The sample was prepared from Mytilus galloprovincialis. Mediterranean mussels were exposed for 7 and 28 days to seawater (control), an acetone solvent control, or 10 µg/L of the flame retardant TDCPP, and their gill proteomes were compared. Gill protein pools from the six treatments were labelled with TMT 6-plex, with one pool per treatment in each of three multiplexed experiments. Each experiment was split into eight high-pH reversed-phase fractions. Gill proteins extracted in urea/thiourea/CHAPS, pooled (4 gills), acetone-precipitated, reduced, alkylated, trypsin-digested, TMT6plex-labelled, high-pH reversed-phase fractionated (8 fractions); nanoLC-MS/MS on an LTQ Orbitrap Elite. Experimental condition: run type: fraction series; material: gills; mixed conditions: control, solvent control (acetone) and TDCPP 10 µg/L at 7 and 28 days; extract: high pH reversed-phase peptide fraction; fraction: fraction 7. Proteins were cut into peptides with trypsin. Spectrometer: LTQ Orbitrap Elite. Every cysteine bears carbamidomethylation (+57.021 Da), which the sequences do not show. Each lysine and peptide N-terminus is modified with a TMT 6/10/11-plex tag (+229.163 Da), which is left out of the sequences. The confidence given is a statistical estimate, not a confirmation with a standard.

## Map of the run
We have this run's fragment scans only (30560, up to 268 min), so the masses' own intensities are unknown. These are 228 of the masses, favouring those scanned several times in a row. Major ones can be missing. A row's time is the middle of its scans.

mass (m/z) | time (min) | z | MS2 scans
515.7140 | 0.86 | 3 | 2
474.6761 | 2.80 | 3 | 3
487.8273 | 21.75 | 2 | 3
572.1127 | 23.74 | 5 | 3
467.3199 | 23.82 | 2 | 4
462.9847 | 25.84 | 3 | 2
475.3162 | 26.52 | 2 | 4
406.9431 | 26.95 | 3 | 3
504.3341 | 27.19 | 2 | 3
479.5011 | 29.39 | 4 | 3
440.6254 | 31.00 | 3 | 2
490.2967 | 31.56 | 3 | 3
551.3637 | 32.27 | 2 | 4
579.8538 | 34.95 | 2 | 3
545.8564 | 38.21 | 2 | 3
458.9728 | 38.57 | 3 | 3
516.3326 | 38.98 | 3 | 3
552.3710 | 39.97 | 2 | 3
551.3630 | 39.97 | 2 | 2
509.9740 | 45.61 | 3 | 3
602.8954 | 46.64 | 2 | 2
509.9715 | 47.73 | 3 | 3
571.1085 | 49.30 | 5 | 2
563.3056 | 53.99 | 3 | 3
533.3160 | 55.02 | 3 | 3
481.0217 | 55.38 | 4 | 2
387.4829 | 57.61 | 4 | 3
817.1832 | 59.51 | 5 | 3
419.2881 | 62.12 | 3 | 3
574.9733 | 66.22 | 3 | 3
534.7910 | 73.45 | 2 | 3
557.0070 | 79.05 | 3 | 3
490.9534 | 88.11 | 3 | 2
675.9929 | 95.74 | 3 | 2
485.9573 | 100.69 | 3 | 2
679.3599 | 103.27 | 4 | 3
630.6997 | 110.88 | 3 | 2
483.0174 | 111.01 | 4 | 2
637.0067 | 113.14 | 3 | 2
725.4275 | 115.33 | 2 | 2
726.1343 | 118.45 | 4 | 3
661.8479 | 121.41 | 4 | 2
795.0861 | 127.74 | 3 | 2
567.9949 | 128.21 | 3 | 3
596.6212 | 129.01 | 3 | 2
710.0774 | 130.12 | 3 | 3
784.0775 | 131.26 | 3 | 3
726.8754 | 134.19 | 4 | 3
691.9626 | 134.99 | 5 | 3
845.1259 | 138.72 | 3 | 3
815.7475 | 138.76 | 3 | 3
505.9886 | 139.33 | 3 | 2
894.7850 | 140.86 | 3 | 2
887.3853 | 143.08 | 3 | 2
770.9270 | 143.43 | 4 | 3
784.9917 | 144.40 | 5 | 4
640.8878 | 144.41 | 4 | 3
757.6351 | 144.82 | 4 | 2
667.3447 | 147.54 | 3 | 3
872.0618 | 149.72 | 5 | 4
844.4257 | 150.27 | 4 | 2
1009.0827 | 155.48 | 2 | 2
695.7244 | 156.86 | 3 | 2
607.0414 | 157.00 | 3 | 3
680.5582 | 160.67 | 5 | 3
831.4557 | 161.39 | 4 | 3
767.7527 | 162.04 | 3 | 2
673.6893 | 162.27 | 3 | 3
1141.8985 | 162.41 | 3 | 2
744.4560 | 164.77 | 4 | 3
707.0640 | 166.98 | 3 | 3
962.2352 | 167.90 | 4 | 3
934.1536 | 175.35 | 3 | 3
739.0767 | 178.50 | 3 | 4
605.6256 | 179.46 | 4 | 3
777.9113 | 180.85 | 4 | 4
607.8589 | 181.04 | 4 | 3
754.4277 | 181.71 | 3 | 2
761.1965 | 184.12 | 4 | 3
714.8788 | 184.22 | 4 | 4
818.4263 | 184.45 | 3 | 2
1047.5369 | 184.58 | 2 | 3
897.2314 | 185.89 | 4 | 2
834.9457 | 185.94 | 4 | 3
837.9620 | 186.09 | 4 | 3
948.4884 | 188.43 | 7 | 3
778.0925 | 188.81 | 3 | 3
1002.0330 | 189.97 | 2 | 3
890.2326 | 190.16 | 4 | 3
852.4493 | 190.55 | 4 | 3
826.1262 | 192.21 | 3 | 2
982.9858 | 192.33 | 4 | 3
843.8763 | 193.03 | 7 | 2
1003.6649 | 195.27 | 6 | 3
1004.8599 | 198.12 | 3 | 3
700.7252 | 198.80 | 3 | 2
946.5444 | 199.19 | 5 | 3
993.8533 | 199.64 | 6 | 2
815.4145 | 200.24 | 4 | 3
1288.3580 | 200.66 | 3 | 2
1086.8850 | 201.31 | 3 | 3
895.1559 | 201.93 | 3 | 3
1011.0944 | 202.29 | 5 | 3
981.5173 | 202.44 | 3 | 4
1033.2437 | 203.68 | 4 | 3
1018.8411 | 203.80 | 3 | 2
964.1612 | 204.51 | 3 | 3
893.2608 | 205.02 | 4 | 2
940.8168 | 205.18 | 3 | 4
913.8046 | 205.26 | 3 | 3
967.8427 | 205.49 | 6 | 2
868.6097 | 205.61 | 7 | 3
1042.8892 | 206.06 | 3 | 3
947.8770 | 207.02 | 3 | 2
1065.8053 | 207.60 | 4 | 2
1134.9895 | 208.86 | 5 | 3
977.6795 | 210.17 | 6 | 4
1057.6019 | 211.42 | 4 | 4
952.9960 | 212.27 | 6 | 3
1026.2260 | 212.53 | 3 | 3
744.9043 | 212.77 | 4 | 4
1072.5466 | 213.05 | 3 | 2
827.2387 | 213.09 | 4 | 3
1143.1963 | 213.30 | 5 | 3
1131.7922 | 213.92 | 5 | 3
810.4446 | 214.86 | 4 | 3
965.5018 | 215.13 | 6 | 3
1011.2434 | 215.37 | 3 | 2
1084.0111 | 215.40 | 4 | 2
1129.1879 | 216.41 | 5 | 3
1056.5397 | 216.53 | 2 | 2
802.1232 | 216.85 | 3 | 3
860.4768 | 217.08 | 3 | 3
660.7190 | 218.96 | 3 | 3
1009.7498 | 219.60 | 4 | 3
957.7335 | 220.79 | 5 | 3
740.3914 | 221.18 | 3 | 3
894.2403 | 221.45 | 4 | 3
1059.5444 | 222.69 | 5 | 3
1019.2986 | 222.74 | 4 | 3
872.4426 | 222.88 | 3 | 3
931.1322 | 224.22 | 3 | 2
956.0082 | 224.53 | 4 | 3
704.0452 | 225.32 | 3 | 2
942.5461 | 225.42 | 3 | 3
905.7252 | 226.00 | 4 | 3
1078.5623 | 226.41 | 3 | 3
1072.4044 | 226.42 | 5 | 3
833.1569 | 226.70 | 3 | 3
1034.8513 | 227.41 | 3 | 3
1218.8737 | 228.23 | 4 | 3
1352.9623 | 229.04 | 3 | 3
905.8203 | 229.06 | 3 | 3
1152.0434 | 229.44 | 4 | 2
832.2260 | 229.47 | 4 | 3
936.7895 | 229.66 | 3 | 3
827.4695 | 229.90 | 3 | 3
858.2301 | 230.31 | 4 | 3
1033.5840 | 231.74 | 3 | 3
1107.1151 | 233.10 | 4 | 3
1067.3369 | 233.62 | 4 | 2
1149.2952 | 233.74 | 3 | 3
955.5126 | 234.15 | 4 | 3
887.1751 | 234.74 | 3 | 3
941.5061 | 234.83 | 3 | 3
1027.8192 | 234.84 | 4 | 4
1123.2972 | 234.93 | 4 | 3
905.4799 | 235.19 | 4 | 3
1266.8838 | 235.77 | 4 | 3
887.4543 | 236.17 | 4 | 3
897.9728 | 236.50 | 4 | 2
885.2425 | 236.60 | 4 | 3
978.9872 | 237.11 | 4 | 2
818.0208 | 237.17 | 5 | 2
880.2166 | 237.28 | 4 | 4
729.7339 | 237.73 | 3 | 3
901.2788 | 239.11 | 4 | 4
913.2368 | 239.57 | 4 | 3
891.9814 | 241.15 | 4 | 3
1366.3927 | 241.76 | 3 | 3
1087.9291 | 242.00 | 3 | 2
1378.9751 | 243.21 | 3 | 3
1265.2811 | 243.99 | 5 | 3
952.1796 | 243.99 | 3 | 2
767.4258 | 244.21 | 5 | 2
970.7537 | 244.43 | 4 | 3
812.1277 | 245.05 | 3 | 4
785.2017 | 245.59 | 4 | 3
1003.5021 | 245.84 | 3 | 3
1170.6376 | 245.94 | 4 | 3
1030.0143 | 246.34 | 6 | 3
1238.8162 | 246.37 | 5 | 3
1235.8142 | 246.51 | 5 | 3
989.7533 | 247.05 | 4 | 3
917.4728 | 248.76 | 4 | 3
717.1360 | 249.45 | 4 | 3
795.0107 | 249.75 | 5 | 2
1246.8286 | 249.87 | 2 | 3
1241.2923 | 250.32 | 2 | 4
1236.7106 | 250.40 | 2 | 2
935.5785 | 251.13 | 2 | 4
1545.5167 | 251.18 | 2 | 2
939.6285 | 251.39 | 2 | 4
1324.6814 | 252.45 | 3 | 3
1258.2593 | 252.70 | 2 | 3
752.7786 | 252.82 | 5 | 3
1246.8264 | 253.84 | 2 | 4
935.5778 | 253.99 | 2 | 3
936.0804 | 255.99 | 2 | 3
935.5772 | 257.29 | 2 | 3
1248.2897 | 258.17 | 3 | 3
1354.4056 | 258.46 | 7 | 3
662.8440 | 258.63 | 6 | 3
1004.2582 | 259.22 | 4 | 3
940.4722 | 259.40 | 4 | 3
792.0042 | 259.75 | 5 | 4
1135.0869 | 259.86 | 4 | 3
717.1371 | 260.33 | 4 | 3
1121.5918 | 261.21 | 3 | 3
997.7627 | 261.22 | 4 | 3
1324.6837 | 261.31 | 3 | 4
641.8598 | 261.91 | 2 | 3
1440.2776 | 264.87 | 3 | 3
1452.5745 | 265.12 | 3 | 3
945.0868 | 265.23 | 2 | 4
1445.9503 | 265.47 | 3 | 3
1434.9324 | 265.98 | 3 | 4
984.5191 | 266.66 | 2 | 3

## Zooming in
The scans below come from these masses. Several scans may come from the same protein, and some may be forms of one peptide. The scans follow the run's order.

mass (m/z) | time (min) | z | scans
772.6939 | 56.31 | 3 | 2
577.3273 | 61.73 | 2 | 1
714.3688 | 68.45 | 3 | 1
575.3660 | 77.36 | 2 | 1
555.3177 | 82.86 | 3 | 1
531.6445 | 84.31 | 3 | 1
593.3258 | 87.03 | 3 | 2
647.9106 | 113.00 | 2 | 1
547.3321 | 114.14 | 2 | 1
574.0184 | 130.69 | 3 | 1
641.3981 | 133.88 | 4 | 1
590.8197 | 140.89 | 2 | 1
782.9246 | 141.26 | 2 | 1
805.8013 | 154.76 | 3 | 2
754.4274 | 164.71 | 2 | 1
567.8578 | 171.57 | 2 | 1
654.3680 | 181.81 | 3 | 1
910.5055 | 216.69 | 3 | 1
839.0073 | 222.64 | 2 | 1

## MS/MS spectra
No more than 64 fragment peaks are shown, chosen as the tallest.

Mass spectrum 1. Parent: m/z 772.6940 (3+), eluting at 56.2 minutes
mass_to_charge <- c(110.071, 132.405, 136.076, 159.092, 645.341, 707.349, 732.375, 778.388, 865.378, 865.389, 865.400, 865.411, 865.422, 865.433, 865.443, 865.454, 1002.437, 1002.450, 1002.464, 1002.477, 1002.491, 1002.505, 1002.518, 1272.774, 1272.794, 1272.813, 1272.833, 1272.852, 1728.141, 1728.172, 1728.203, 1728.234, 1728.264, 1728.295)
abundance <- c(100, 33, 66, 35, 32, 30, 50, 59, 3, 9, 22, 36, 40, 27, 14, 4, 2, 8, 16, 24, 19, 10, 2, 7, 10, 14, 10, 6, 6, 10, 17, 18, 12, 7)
Putative peptide: SPSGSSYSGSSTHSAGTWSTR - probable
From: Dystonin (MGAL_10B005240, A0A8B6H9N8)
Marked peaks:
- 110.071: immonium H
- 136.076: immonium Y
- 159.092: immonium W
- 645.341: b5
- 707.349: y6
- 732.375: b6
- 778.388: y7
- 865.422: y8
- 1002.477: y9

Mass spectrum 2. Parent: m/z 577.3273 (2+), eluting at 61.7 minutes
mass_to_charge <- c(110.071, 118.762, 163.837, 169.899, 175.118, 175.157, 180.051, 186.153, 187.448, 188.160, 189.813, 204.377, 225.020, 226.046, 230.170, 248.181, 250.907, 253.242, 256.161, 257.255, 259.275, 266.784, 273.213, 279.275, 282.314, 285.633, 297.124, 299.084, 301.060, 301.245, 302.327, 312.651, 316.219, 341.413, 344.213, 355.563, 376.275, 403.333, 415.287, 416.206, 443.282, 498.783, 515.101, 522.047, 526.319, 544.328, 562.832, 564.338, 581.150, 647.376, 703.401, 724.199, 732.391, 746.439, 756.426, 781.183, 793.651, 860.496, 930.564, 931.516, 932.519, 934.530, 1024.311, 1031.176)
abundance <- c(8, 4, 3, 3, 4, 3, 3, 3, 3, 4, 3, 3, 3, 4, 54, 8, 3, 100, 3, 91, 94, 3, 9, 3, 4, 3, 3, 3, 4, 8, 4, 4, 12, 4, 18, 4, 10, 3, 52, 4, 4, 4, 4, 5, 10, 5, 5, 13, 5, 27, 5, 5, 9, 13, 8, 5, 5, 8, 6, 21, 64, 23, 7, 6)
Putative peptide: unknown

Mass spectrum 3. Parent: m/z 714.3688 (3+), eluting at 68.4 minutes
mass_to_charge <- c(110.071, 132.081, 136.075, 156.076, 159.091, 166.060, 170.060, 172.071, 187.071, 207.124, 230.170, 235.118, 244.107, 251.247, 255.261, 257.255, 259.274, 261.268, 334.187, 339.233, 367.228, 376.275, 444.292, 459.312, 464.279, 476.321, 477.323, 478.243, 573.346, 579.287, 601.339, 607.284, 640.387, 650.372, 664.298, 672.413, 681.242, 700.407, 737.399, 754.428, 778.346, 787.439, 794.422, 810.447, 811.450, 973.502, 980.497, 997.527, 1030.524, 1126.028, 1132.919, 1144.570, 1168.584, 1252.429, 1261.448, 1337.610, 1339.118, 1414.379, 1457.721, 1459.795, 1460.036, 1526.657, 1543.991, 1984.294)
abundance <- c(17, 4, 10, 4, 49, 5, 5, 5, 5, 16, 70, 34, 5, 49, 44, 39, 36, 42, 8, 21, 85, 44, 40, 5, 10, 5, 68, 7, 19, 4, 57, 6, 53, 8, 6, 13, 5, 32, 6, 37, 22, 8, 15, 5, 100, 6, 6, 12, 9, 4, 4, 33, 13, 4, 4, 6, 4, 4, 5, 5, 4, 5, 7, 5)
Putative peptide: HPHVSGEGNWGNYTK - confident
From: Uncharacterized protein (MGAL_10B034270, A0A8B6H837)
Marked peaks:
- 110.071: immonium H
- 136.075: immonium Y
- 159.091: immonium W
- 172.071: internal GN
- 187.071: internal GE
- 207.124: internal PH-CO
- 230.170: intact tag
- 235.118: internal PH
- 244.107: internal WG
- 334.187: internal PHV
- 339.233: a1
- 367.228: b1
- 376.275: y1
- 459.312: y2-H2O
- 464.279: b2
- 477.323: y2
- 478.243: internal PHVSG
- 573.346: a3
- 601.339: b3
- 607.284: internal PHVSGE
- 640.387: y3
- 672.413: a4
- 700.407: b4
- 737.399: y4-NH3
- 754.428: y4
- 787.439: b5
- 794.422: y5-NH3
- 811.450: y5
- 973.502: b7
- 980.497: y6-NH3
- 997.527: y6
- 1030.524: b8
- 1144.570: b9
- 1168.584: y8

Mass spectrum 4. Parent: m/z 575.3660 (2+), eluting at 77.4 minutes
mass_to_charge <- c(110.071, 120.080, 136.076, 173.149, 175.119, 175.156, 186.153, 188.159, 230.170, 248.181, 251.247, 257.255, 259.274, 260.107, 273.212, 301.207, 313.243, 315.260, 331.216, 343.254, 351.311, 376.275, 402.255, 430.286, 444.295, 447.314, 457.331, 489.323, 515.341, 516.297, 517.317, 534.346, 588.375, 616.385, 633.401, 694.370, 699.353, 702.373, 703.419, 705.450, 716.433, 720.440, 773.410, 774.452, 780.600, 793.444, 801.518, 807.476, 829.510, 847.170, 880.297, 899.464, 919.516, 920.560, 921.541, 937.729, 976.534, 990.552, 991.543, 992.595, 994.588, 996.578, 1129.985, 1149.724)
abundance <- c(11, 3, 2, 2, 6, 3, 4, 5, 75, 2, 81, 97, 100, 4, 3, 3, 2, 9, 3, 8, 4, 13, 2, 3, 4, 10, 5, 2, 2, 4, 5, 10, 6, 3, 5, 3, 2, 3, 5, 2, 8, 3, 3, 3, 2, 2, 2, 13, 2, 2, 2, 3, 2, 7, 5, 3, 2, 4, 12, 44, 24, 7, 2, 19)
Putative peptide: LSSVSAK - probable
From: Dystonin (MGAL_10B005240, A0A8B6H9N8)
Marked peaks:
- 230.170: intact tag
- 315.260: a1
- 343.254: b1
- 376.275: y1
- 430.286: b2
- 447.314: y2
- 489.323: a3
- 517.317: b3
- 534.346: y3
- 616.385: b4
- 703.419: b5
- 720.440: y5
- 774.452: b6
- 807.476: y6
- 1149.724: parent

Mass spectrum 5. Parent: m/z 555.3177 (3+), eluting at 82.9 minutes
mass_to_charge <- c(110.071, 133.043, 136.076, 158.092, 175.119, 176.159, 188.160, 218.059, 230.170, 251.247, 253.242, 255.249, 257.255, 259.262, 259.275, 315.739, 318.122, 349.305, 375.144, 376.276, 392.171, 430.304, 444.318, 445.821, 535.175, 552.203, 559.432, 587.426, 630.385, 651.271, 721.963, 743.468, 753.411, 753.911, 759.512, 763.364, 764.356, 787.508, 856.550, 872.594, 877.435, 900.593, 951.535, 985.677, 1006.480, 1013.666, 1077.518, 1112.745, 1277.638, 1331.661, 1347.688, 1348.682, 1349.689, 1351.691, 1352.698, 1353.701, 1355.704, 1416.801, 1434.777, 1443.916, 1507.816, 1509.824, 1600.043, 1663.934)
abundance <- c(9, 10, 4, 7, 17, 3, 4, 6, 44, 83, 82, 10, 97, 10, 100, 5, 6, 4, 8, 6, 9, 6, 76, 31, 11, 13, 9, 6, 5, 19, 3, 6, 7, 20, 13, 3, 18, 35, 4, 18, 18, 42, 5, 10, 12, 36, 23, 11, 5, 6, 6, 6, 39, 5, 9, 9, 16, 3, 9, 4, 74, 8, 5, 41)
Putative peptide: KAEIGIAMGSGTA - probable; else KAEIIGAMGSGTA - unlikely
These differ by one swap of neighbours.
From: Calcium-transporting ATPase (MGAL_10B034809, A0A8B6G4H0)
Marked peaks for the leading candidate:
- 230.170: intact tag
- 392.171: y5
- 559.432: a1
- 587.426: b1
- 759.512: a3
- 764.356: y9
- 787.508: b3
- 872.594: a4
- 877.435: y10
- 900.593: b4
- 1006.480: y11
- 1077.518: y12
- 1416.801: b10
- 1663.934: parent

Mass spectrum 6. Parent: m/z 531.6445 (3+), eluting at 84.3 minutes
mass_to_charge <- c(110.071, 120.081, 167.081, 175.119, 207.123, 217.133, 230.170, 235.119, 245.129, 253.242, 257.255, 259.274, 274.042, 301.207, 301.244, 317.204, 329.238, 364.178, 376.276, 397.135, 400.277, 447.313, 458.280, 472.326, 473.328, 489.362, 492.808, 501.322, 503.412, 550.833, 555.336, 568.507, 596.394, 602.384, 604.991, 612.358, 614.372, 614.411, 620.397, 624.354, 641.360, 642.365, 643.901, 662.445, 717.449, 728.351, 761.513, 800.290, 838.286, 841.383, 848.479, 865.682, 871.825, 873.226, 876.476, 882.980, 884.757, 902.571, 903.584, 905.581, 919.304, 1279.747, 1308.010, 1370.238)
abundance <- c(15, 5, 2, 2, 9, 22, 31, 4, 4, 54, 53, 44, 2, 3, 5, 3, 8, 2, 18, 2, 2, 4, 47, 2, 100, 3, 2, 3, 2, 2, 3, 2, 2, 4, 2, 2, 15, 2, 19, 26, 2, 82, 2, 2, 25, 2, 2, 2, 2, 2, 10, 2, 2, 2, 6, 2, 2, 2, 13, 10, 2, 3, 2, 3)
Putative peptide: VEPSPHPFPK - confident
From: Uncharacterized protein (MGAL_10B086797, A0A8B6HI30)
Marked peaks:
- 110.071: immonium H
- 120.081: immonium F
- 207.123: internal PH-CO
- 217.133: internal PF-CO
- 230.170: intact tag
- 235.119: internal PH
- 245.129: internal PF
- 301.244: a1
- 329.238: b1
- 376.276: y1
- 458.280: b2
- 473.328: y2
- 555.336: b3
- 602.384: y3-H2O
- 614.372: a4
- 620.397: y3
- 624.354: b4-H2O
- 642.365: b4
- 717.449: y4
- 848.479: a6
- 876.476: b6

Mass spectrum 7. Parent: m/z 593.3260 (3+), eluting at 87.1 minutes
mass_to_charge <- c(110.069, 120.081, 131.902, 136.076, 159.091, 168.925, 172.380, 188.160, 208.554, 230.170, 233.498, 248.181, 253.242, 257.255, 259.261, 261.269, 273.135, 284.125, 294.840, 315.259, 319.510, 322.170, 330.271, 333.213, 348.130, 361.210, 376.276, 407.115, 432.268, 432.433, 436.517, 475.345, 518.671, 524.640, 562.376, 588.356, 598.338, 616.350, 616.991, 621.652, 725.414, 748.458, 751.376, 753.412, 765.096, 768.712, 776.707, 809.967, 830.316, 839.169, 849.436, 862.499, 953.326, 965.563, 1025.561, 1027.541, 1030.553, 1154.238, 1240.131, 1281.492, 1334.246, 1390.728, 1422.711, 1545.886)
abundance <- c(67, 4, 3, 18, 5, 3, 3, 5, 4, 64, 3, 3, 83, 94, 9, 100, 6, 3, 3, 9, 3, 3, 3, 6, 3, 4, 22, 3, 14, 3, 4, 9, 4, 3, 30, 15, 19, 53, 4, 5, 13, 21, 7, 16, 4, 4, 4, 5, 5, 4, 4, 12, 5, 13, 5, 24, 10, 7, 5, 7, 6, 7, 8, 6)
Putative peptide: TTPSHYNWSVK - confident
From: Large subunit ribosomal protein L37e (MGAL_10B070291, A0A8B6BGD5)
Marked peaks:
- 110.069: immonium H
- 136.076: immonium Y
- 159.091: immonium W
- 230.170: intact tag
- 376.276: y1
- 432.268: b2
- 475.345: y2
- 562.376: y3
- 588.356: a4
- 598.338: b4-H2O
- 616.350: b4
- 725.414: a5
- 748.458: y4
- 753.412: b5
- 862.499: y5
- 1025.561: y6

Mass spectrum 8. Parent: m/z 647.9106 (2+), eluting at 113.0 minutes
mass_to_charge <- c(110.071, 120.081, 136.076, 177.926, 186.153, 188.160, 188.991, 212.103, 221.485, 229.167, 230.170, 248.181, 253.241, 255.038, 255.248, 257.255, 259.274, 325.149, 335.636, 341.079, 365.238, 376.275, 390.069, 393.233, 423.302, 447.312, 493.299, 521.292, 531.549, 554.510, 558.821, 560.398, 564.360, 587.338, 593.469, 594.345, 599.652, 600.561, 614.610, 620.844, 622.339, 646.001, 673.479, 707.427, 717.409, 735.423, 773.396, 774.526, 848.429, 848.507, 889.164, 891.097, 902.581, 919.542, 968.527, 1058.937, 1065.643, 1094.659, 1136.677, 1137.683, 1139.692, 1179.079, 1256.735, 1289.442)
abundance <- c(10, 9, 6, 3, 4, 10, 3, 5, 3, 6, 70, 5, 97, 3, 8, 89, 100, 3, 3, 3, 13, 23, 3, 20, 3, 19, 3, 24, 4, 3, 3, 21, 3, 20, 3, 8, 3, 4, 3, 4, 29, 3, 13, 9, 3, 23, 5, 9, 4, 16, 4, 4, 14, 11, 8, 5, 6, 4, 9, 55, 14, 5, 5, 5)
Putative peptide: YQTILAK - confident
From: Dynein regulatory complex protein 9 (MGAL_10B002165, A0A8B6BYY8)
Marked peaks:
- 136.076: immonium Y
- 230.170: intact tag
- 365.238: a1
- 376.275: y1
- 393.233: b1
- 447.312: y2
- 493.299: a2
- 521.292: b2
- 560.398: y3
- 594.345: a3
- 622.339: b3
- 673.479: y4
- 707.427: a4
- 717.409: b4-H2O
- 735.423: b4
- 774.526: y5
- 848.507: b5
- 902.581: y6
- 919.542: b6

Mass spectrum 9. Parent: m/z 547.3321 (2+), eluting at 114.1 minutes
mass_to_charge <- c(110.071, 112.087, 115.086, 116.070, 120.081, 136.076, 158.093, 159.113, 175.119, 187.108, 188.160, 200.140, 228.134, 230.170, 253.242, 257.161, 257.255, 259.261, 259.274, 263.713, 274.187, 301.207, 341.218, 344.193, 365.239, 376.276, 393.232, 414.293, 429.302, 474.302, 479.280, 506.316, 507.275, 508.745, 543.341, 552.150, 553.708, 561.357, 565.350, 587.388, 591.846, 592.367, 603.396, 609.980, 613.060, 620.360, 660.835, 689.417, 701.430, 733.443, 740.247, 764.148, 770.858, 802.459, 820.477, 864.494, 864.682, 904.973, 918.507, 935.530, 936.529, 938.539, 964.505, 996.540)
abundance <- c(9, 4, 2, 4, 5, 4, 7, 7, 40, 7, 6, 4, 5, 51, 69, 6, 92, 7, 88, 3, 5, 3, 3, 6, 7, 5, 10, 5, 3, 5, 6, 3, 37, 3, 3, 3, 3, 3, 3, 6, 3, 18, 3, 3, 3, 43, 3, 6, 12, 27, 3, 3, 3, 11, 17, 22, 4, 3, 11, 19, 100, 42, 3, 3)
Putative peptide: YNLLSVR - confident
From: SEA domain-containing protein (MGAL_10B007096, A0A8B6GMY8)
Marked peaks:
- 112.087: immonium R-NH3
- 136.076: immonium Y
- 158.093: y1-NH3
- 175.119: y1
- 230.170: intact tag
- 257.161: y2-NH3
- 274.187: y2
- 341.218: internal NLL
- 344.193: y3-NH3
- 365.239: a1
- 393.232: b1
- 474.302: y4
- 479.280: a2
- 507.275: b2
- 587.388: y5
- 592.367: a3
- 620.360: b3
- 701.430: y6
- 733.443: b4
- 802.459: b5-H2O
- 820.477: b5

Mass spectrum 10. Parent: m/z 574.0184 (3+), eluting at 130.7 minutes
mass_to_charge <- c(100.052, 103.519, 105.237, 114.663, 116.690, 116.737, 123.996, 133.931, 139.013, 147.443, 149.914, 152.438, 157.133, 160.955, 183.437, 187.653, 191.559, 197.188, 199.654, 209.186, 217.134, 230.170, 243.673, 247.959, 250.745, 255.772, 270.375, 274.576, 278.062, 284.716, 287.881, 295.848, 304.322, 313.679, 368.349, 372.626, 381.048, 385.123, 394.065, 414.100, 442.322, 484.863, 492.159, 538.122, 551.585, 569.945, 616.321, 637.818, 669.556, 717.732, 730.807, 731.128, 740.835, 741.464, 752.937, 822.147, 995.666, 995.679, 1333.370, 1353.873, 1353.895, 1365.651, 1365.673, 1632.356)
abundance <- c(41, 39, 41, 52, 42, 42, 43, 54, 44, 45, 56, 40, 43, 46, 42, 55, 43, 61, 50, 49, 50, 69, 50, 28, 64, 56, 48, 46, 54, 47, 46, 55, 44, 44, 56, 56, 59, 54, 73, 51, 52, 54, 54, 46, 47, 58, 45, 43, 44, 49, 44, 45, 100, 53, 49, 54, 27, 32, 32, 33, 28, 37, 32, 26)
Putative peptide: no reliable match

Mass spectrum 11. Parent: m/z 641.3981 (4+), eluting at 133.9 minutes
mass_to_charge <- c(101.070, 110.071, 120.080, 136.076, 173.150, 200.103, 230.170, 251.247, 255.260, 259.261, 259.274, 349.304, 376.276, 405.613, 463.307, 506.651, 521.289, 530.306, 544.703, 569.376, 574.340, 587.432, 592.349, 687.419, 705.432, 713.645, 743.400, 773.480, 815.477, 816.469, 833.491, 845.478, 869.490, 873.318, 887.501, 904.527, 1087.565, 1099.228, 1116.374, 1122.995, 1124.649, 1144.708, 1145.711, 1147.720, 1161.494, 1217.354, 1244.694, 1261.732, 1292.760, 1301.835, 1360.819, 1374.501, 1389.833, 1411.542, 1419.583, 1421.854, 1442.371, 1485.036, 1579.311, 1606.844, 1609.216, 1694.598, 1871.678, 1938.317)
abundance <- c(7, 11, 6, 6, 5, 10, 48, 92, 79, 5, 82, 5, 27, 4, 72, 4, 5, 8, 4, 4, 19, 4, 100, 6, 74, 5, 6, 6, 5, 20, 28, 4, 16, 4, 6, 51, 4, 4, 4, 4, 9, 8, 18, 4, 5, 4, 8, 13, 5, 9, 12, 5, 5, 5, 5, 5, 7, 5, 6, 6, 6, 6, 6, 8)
Putative peptide: KEIKDPFIAQLESK - confident
From: Thioredoxin domain-containing protein 3 (MGAL_10B021546, A0A8B6BDL3)
Marked peaks:
- 101.070: immonium Q
- 120.080: immonium F
- 200.103: internal AQ
- 230.170: intact tag
- 376.276: y1
- 463.307: y2
- 574.340: y3-H2O
- 587.432: b1
- 592.349: y3
- 687.419: y4-H2O
- 705.432: y4
- 773.480: b7 2+
- 815.477: y5-H2O
- 816.469: y5-NH3
- 833.491: y5
- 887.501: y6-NH3
- 904.527: y6
- 1261.732: y9
- 1301.835: b5

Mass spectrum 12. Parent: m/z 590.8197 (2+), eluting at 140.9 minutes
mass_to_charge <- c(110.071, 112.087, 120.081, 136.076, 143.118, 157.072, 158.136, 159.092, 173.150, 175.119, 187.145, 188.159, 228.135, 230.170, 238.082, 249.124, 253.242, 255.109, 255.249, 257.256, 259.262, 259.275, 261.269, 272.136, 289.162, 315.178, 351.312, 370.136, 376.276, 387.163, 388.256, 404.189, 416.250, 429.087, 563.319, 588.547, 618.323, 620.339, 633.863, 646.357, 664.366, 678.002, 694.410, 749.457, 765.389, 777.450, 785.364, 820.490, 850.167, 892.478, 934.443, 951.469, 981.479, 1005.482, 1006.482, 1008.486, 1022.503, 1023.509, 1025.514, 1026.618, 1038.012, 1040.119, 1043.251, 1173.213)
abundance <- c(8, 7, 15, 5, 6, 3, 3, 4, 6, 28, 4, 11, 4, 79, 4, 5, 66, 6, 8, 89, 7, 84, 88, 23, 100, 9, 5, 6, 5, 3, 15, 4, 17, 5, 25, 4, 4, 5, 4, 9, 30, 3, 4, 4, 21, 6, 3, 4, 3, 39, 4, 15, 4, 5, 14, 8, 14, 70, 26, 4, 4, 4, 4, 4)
Putative peptide: WFTLDNR - confident
From: Uncharacterized protein (MGAL_10B000373, A0A8B6EN21)
Marked peaks:
- 112.087: immonium R-NH3
- 120.081: immonium F
- 159.092: immonium W
- 175.119: y1
- 230.170: intact tag
- 272.136: y2-NH3
- 289.162: y2
- 387.163: y3-NH3
- 388.256: a1
- 404.189: y3
- 416.250: b1
- 563.319: b2
- 618.323: y5
- 646.357: b3-H2O
- 664.366: b3
- 749.457: a4
- 765.389: y6
- 777.450: b4
- 892.478: b5

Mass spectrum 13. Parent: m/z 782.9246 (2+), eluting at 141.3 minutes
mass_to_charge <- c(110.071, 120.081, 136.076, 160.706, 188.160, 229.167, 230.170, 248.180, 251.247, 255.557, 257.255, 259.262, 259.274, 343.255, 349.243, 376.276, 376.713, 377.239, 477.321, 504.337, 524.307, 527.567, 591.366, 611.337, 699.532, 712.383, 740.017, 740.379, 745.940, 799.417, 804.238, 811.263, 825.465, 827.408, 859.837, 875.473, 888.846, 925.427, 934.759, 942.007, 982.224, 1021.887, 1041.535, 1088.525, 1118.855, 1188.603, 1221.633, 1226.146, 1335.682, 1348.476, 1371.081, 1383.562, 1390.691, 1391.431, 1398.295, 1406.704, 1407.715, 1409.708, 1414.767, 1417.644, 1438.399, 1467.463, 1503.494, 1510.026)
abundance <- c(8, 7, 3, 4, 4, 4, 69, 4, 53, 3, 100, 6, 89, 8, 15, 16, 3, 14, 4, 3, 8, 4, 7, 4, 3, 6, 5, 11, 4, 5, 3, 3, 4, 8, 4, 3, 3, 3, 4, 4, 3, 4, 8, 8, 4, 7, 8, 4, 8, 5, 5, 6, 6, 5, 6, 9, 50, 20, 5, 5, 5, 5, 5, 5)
Putative peptide: FFSESFNTK - confident
From: Uncharacterized protein (MGAL_10B058394, A0A8B6H1T0)
Marked peaks:
- 120.081: immonium F
- 230.170: intact tag
- 349.243: a1
- 376.276: y1
- 377.239: b1
- 477.321: y2
- 524.307: b2
- 591.366: y3
- 611.337: b3
- 712.383: a4
- 740.379: b4
- 799.417: a5
- 825.465: y5
- 827.408: b5
- 1041.535: y7
- 1088.525: b7
- 1188.603: y8

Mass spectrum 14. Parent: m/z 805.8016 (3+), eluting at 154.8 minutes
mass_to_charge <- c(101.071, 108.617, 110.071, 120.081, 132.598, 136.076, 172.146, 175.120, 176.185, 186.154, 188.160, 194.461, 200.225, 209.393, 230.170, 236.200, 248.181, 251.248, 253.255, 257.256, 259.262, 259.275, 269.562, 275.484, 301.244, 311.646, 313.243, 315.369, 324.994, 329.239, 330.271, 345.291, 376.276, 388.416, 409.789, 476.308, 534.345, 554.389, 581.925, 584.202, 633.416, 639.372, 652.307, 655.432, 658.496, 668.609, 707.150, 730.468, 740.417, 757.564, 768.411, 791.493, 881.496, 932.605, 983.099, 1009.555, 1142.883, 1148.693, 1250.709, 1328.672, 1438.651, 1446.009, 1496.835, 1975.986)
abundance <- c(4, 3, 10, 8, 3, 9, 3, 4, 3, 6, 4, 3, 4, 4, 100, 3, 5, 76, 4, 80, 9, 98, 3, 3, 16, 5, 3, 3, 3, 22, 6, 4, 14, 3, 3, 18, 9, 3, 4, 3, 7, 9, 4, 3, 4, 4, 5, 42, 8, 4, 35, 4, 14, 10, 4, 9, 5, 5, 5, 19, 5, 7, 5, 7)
Putative peptide: VFYELQFGDKPVGTK - confident
From: Ubiquitin carboxyl-terminal hydrolase 7 (MGAL_10B065698, A0A8B6CAT0)
Marked peaks:
- 101.071: immonium Q
- 120.081: immonium F
- 136.076: immonium Y
- 230.170: intact tag
- 301.244: a1
- 329.239: b1
- 376.276: y1
- 476.308: b2
- 534.345: y3
- 554.389: internal KPV
- 633.416: y4
- 639.372: b3
- 730.468: y5
- 740.417: a4
- 768.411: b4
- 881.496: b5
- 1009.555: b6
- 1328.672: b9

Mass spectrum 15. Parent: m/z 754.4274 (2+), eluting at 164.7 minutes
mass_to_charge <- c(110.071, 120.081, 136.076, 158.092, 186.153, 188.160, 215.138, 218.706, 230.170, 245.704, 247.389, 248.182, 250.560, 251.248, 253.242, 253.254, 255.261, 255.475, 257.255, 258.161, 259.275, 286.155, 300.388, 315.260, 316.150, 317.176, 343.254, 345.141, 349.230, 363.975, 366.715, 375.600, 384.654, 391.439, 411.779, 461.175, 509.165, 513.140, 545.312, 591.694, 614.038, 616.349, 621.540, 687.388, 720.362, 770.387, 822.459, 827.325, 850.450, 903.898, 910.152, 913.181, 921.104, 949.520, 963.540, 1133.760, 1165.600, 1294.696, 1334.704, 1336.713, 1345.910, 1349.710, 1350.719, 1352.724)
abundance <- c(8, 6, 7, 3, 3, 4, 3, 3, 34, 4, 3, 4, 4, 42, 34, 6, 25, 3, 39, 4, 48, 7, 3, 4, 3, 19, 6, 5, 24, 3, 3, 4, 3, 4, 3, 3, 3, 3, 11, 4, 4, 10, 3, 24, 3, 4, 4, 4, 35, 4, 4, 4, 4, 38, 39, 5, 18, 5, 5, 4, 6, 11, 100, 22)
Putative peptide: LSDAAYVWVVR - confident
From: JmjC domain-containing protein (MGAL_10B059642, A0A8B6CQ69)
Marked peaks:
- 136.076: immonium Y
- 158.092: y1-NH3
- 230.170: intact tag
- 315.260: a1
- 343.254: b1
- 345.141: internal SDAA
- 545.312: b3
- 616.349: b4
- 687.388: b5
- 822.459: a6
- 850.450: b6
- 949.520: b7
- 963.540: y8
- 1165.600: y10

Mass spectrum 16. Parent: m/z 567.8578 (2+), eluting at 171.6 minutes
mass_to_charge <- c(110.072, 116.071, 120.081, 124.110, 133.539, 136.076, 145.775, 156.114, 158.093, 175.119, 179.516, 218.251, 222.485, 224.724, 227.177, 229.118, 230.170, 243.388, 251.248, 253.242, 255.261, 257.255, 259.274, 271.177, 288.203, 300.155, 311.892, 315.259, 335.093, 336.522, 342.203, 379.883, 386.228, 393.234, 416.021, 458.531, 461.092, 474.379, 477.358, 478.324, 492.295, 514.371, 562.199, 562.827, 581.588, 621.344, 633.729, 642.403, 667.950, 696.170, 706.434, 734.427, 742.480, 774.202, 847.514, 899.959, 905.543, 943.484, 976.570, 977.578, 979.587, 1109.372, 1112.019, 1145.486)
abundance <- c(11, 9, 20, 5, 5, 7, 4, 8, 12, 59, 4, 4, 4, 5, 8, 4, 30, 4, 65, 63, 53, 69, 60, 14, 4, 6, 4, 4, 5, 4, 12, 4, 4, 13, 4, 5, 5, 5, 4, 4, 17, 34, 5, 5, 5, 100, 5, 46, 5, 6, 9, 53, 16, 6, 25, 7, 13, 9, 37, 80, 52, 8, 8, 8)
Putative peptide: YLDLLLR - probable
From: JmjC domain-containing protein (MGAL_10B059642, A0A8B6CQ69)
Marked peaks:
- 136.076: immonium Y
- 158.093: y1-NH3
- 175.119: y1
- 230.170: intact tag
- 271.177: y2-NH3
- 288.203: y2
- 342.203: internal LDL
- 393.234: b1
- 478.324: a2
- 514.371: y4
- 621.344: b3
- 706.434: a4
- 734.427: b4
- 742.480: y6
- 847.514: b5

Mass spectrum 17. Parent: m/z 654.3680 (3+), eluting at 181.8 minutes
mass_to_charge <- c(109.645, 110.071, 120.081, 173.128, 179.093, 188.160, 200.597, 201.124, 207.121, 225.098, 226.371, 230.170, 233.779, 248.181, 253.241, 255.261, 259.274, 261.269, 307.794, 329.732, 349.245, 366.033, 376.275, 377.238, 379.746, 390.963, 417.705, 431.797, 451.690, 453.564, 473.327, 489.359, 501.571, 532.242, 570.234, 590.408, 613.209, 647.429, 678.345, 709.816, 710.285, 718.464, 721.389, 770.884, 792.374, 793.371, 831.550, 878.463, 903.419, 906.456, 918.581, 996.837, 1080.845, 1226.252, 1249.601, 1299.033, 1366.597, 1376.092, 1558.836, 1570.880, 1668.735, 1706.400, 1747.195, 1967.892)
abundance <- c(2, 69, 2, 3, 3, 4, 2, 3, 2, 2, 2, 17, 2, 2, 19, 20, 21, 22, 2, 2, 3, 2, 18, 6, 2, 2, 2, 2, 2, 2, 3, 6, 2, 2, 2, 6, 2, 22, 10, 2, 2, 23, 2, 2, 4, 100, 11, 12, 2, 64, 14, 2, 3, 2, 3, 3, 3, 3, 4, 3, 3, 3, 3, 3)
Putative peptide: FWDDLHSLAGTIK - confident
From: Dystonin (MGAL_10B005240, A0A8B6H9N8)
Marked peaks:
- 110.071: immonium H
- 120.081: immonium F
- 173.128: internal SL-CO
- 201.124: internal SL
- 225.098: internal HS
- 230.170: intact tag
- 349.245: a1
- 376.275: y1
- 377.238: b1
- 489.359: y2
- 590.408: y3
- 647.429: y4
- 678.345: b3
- 718.464: y5
- 793.371: b4
- 831.550: y6
- 878.463: a5
- 906.456: b5
- 918.581: y7

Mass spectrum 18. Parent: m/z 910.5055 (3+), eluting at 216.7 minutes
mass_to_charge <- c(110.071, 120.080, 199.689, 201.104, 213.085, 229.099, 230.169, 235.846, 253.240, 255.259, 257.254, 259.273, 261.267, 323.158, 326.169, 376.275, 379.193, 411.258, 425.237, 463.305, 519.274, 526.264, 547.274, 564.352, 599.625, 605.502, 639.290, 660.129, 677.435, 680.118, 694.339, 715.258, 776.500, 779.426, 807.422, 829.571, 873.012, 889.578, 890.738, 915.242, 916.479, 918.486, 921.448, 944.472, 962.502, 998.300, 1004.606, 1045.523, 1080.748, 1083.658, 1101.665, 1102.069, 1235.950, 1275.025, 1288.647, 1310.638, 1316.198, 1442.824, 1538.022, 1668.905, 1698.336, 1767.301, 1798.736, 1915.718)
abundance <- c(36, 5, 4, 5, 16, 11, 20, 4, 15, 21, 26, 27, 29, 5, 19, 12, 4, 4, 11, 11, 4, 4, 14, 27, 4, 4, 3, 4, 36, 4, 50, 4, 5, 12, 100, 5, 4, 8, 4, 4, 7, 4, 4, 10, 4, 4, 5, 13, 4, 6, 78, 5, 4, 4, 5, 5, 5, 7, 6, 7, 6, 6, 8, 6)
Putative peptide: GMEFLHTLEPMIPDLVITSK - confident
From: Integrin-linked kinase (MGAL_10B056091, A0A8B6DHU9)
Marked peaks:
- 110.071: immonium H
- 120.080: immonium F
- 201.104: internal PM-CO
- 213.085: internal PD
- 229.099: internal PM
- 230.169: intact tag
- 326.169: internal IPD
- 376.275: y1
- 425.237: internal PDLV
- 463.305: y2
- 519.274: a3
- 547.274: b3
- 564.352: y3
- 677.435: y4
- 694.339: b4
- 776.500: y5
- 779.426: a5
- 807.422: b5
- 889.578: y6
- 916.479: a6
- 944.472: b6
- 1004.606: y7
- 1045.523: b7
- 1083.658: y8-H2O
- 1101.665: y8
- 1442.824: y11

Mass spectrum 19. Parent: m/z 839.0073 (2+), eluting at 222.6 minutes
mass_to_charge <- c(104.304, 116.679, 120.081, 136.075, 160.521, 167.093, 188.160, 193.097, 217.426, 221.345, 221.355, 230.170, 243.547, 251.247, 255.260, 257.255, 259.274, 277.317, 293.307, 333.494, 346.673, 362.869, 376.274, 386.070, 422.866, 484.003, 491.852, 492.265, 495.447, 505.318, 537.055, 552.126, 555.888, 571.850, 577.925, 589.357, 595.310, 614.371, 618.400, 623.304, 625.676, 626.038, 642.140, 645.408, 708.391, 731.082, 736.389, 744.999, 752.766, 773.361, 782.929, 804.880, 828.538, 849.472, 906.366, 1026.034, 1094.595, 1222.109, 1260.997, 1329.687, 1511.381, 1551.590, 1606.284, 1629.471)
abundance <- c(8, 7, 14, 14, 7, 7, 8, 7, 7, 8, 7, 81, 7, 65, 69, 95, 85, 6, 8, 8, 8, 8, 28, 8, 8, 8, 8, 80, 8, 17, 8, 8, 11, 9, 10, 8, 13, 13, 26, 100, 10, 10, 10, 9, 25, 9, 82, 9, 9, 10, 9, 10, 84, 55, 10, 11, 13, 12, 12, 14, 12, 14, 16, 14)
Putative peptide: FDMIIPILEK - confident
From: Integrin-linked kinase (MGAL_10B056091, A0A8B6DHU9)
Marked peaks:
- 120.081: immonium F
- 230.170: intact tag
- 376.274: y1
- 492.265: b2
- 505.318: y2
- 595.310: a3
- 618.400: y3
- 623.304: b3
- 708.391: a4
- 736.389: b4
- 828.538: y5
- 849.472: b5

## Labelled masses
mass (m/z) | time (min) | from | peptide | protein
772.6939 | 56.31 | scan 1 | SPSGSSYSGSSTHSAGTWSTR | Dystonin (A0A8B6H9N8)
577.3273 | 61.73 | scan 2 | no label | -
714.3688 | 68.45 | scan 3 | HPHVSGEGNWGNYTK | Uncharacterized protein (A0A8B6H837)
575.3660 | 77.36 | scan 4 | LSSVSAK | Dystonin (A0A8B6H9N8)
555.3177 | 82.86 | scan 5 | KAEIGIAMGSGTA | Calcium-transporting ATPase (A0A8B6G4H0)
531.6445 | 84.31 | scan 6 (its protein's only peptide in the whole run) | VEPSPHPFPK | Uncharacterized protein (A0A8B6HI30) (rests on one peptide)
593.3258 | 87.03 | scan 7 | TTPSHYNWSVK | Large subunit ribosomal protein L37e (A0A8B6BGD5)
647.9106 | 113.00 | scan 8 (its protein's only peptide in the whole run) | YQTILAK | Dynein regulatory complex protein 9 (A0A8B6BYY8) (rests on one peptide)
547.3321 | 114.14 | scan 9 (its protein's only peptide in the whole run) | YNLLSVR | SEA domain-containing protein (A0A8B6GMY8) (rests on one peptide)
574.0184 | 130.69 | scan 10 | no label | -
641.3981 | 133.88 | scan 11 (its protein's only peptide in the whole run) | KEIKDPFIAQLESK | Thioredoxin domain-containing protein 3 (A0A8B6BDL3) (rests on one peptide)
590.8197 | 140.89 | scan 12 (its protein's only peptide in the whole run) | WFTLDNR | Uncharacterized protein (A0A8B6EN21) (rests on one peptide)
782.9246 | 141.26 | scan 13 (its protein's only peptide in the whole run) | FFSESFNTK | Uncharacterized protein (A0A8B6H1T0) (rests on one peptide)
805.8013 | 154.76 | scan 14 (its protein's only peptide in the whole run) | VFYELQFGDKPVGTK | Ubiquitin carboxyl-terminal hydrolase 7 (A0A8B6CAT0) (rests on one peptide)
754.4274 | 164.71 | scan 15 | LSDAAYVWVVR | JmjC domain-containing protein (A0A8B6CQ69)
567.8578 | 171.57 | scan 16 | YLDLLLR | JmjC domain-containing protein (A0A8B6CQ69)
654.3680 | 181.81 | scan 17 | FWDDLHSLAGTIK | Dystonin (A0A8B6H9N8)
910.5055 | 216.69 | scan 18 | GMEFLHTLEPMIPDLVITSK | Integrin-linked kinase (A0A8B6DHU9)
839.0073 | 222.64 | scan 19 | FDMIIPILEK | Integrin-linked kinase (A0A8B6DHU9)

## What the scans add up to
- Scans 1, 4 and 17: 3 peptides of Dystonin (MGAL_10B005240, A0A8B6H9N8). These scans cover residues 1965-1971, 3959-3971 and 5173-5193 of its 5335 residues.
- Scans 15 and 16: 2 peptides of JmjC domain-containing protein (MGAL_10B059642, A0A8B6CQ69). These scans cover residues 318-328 and 347-353 of its 431 residues.
- Scans 18 and 19: 2 peptides of Integrin-linked kinase (MGAL_10B056091, A0A8B6DHU9). These scans cover residues 164-183 and 332-341 of its 345 residues.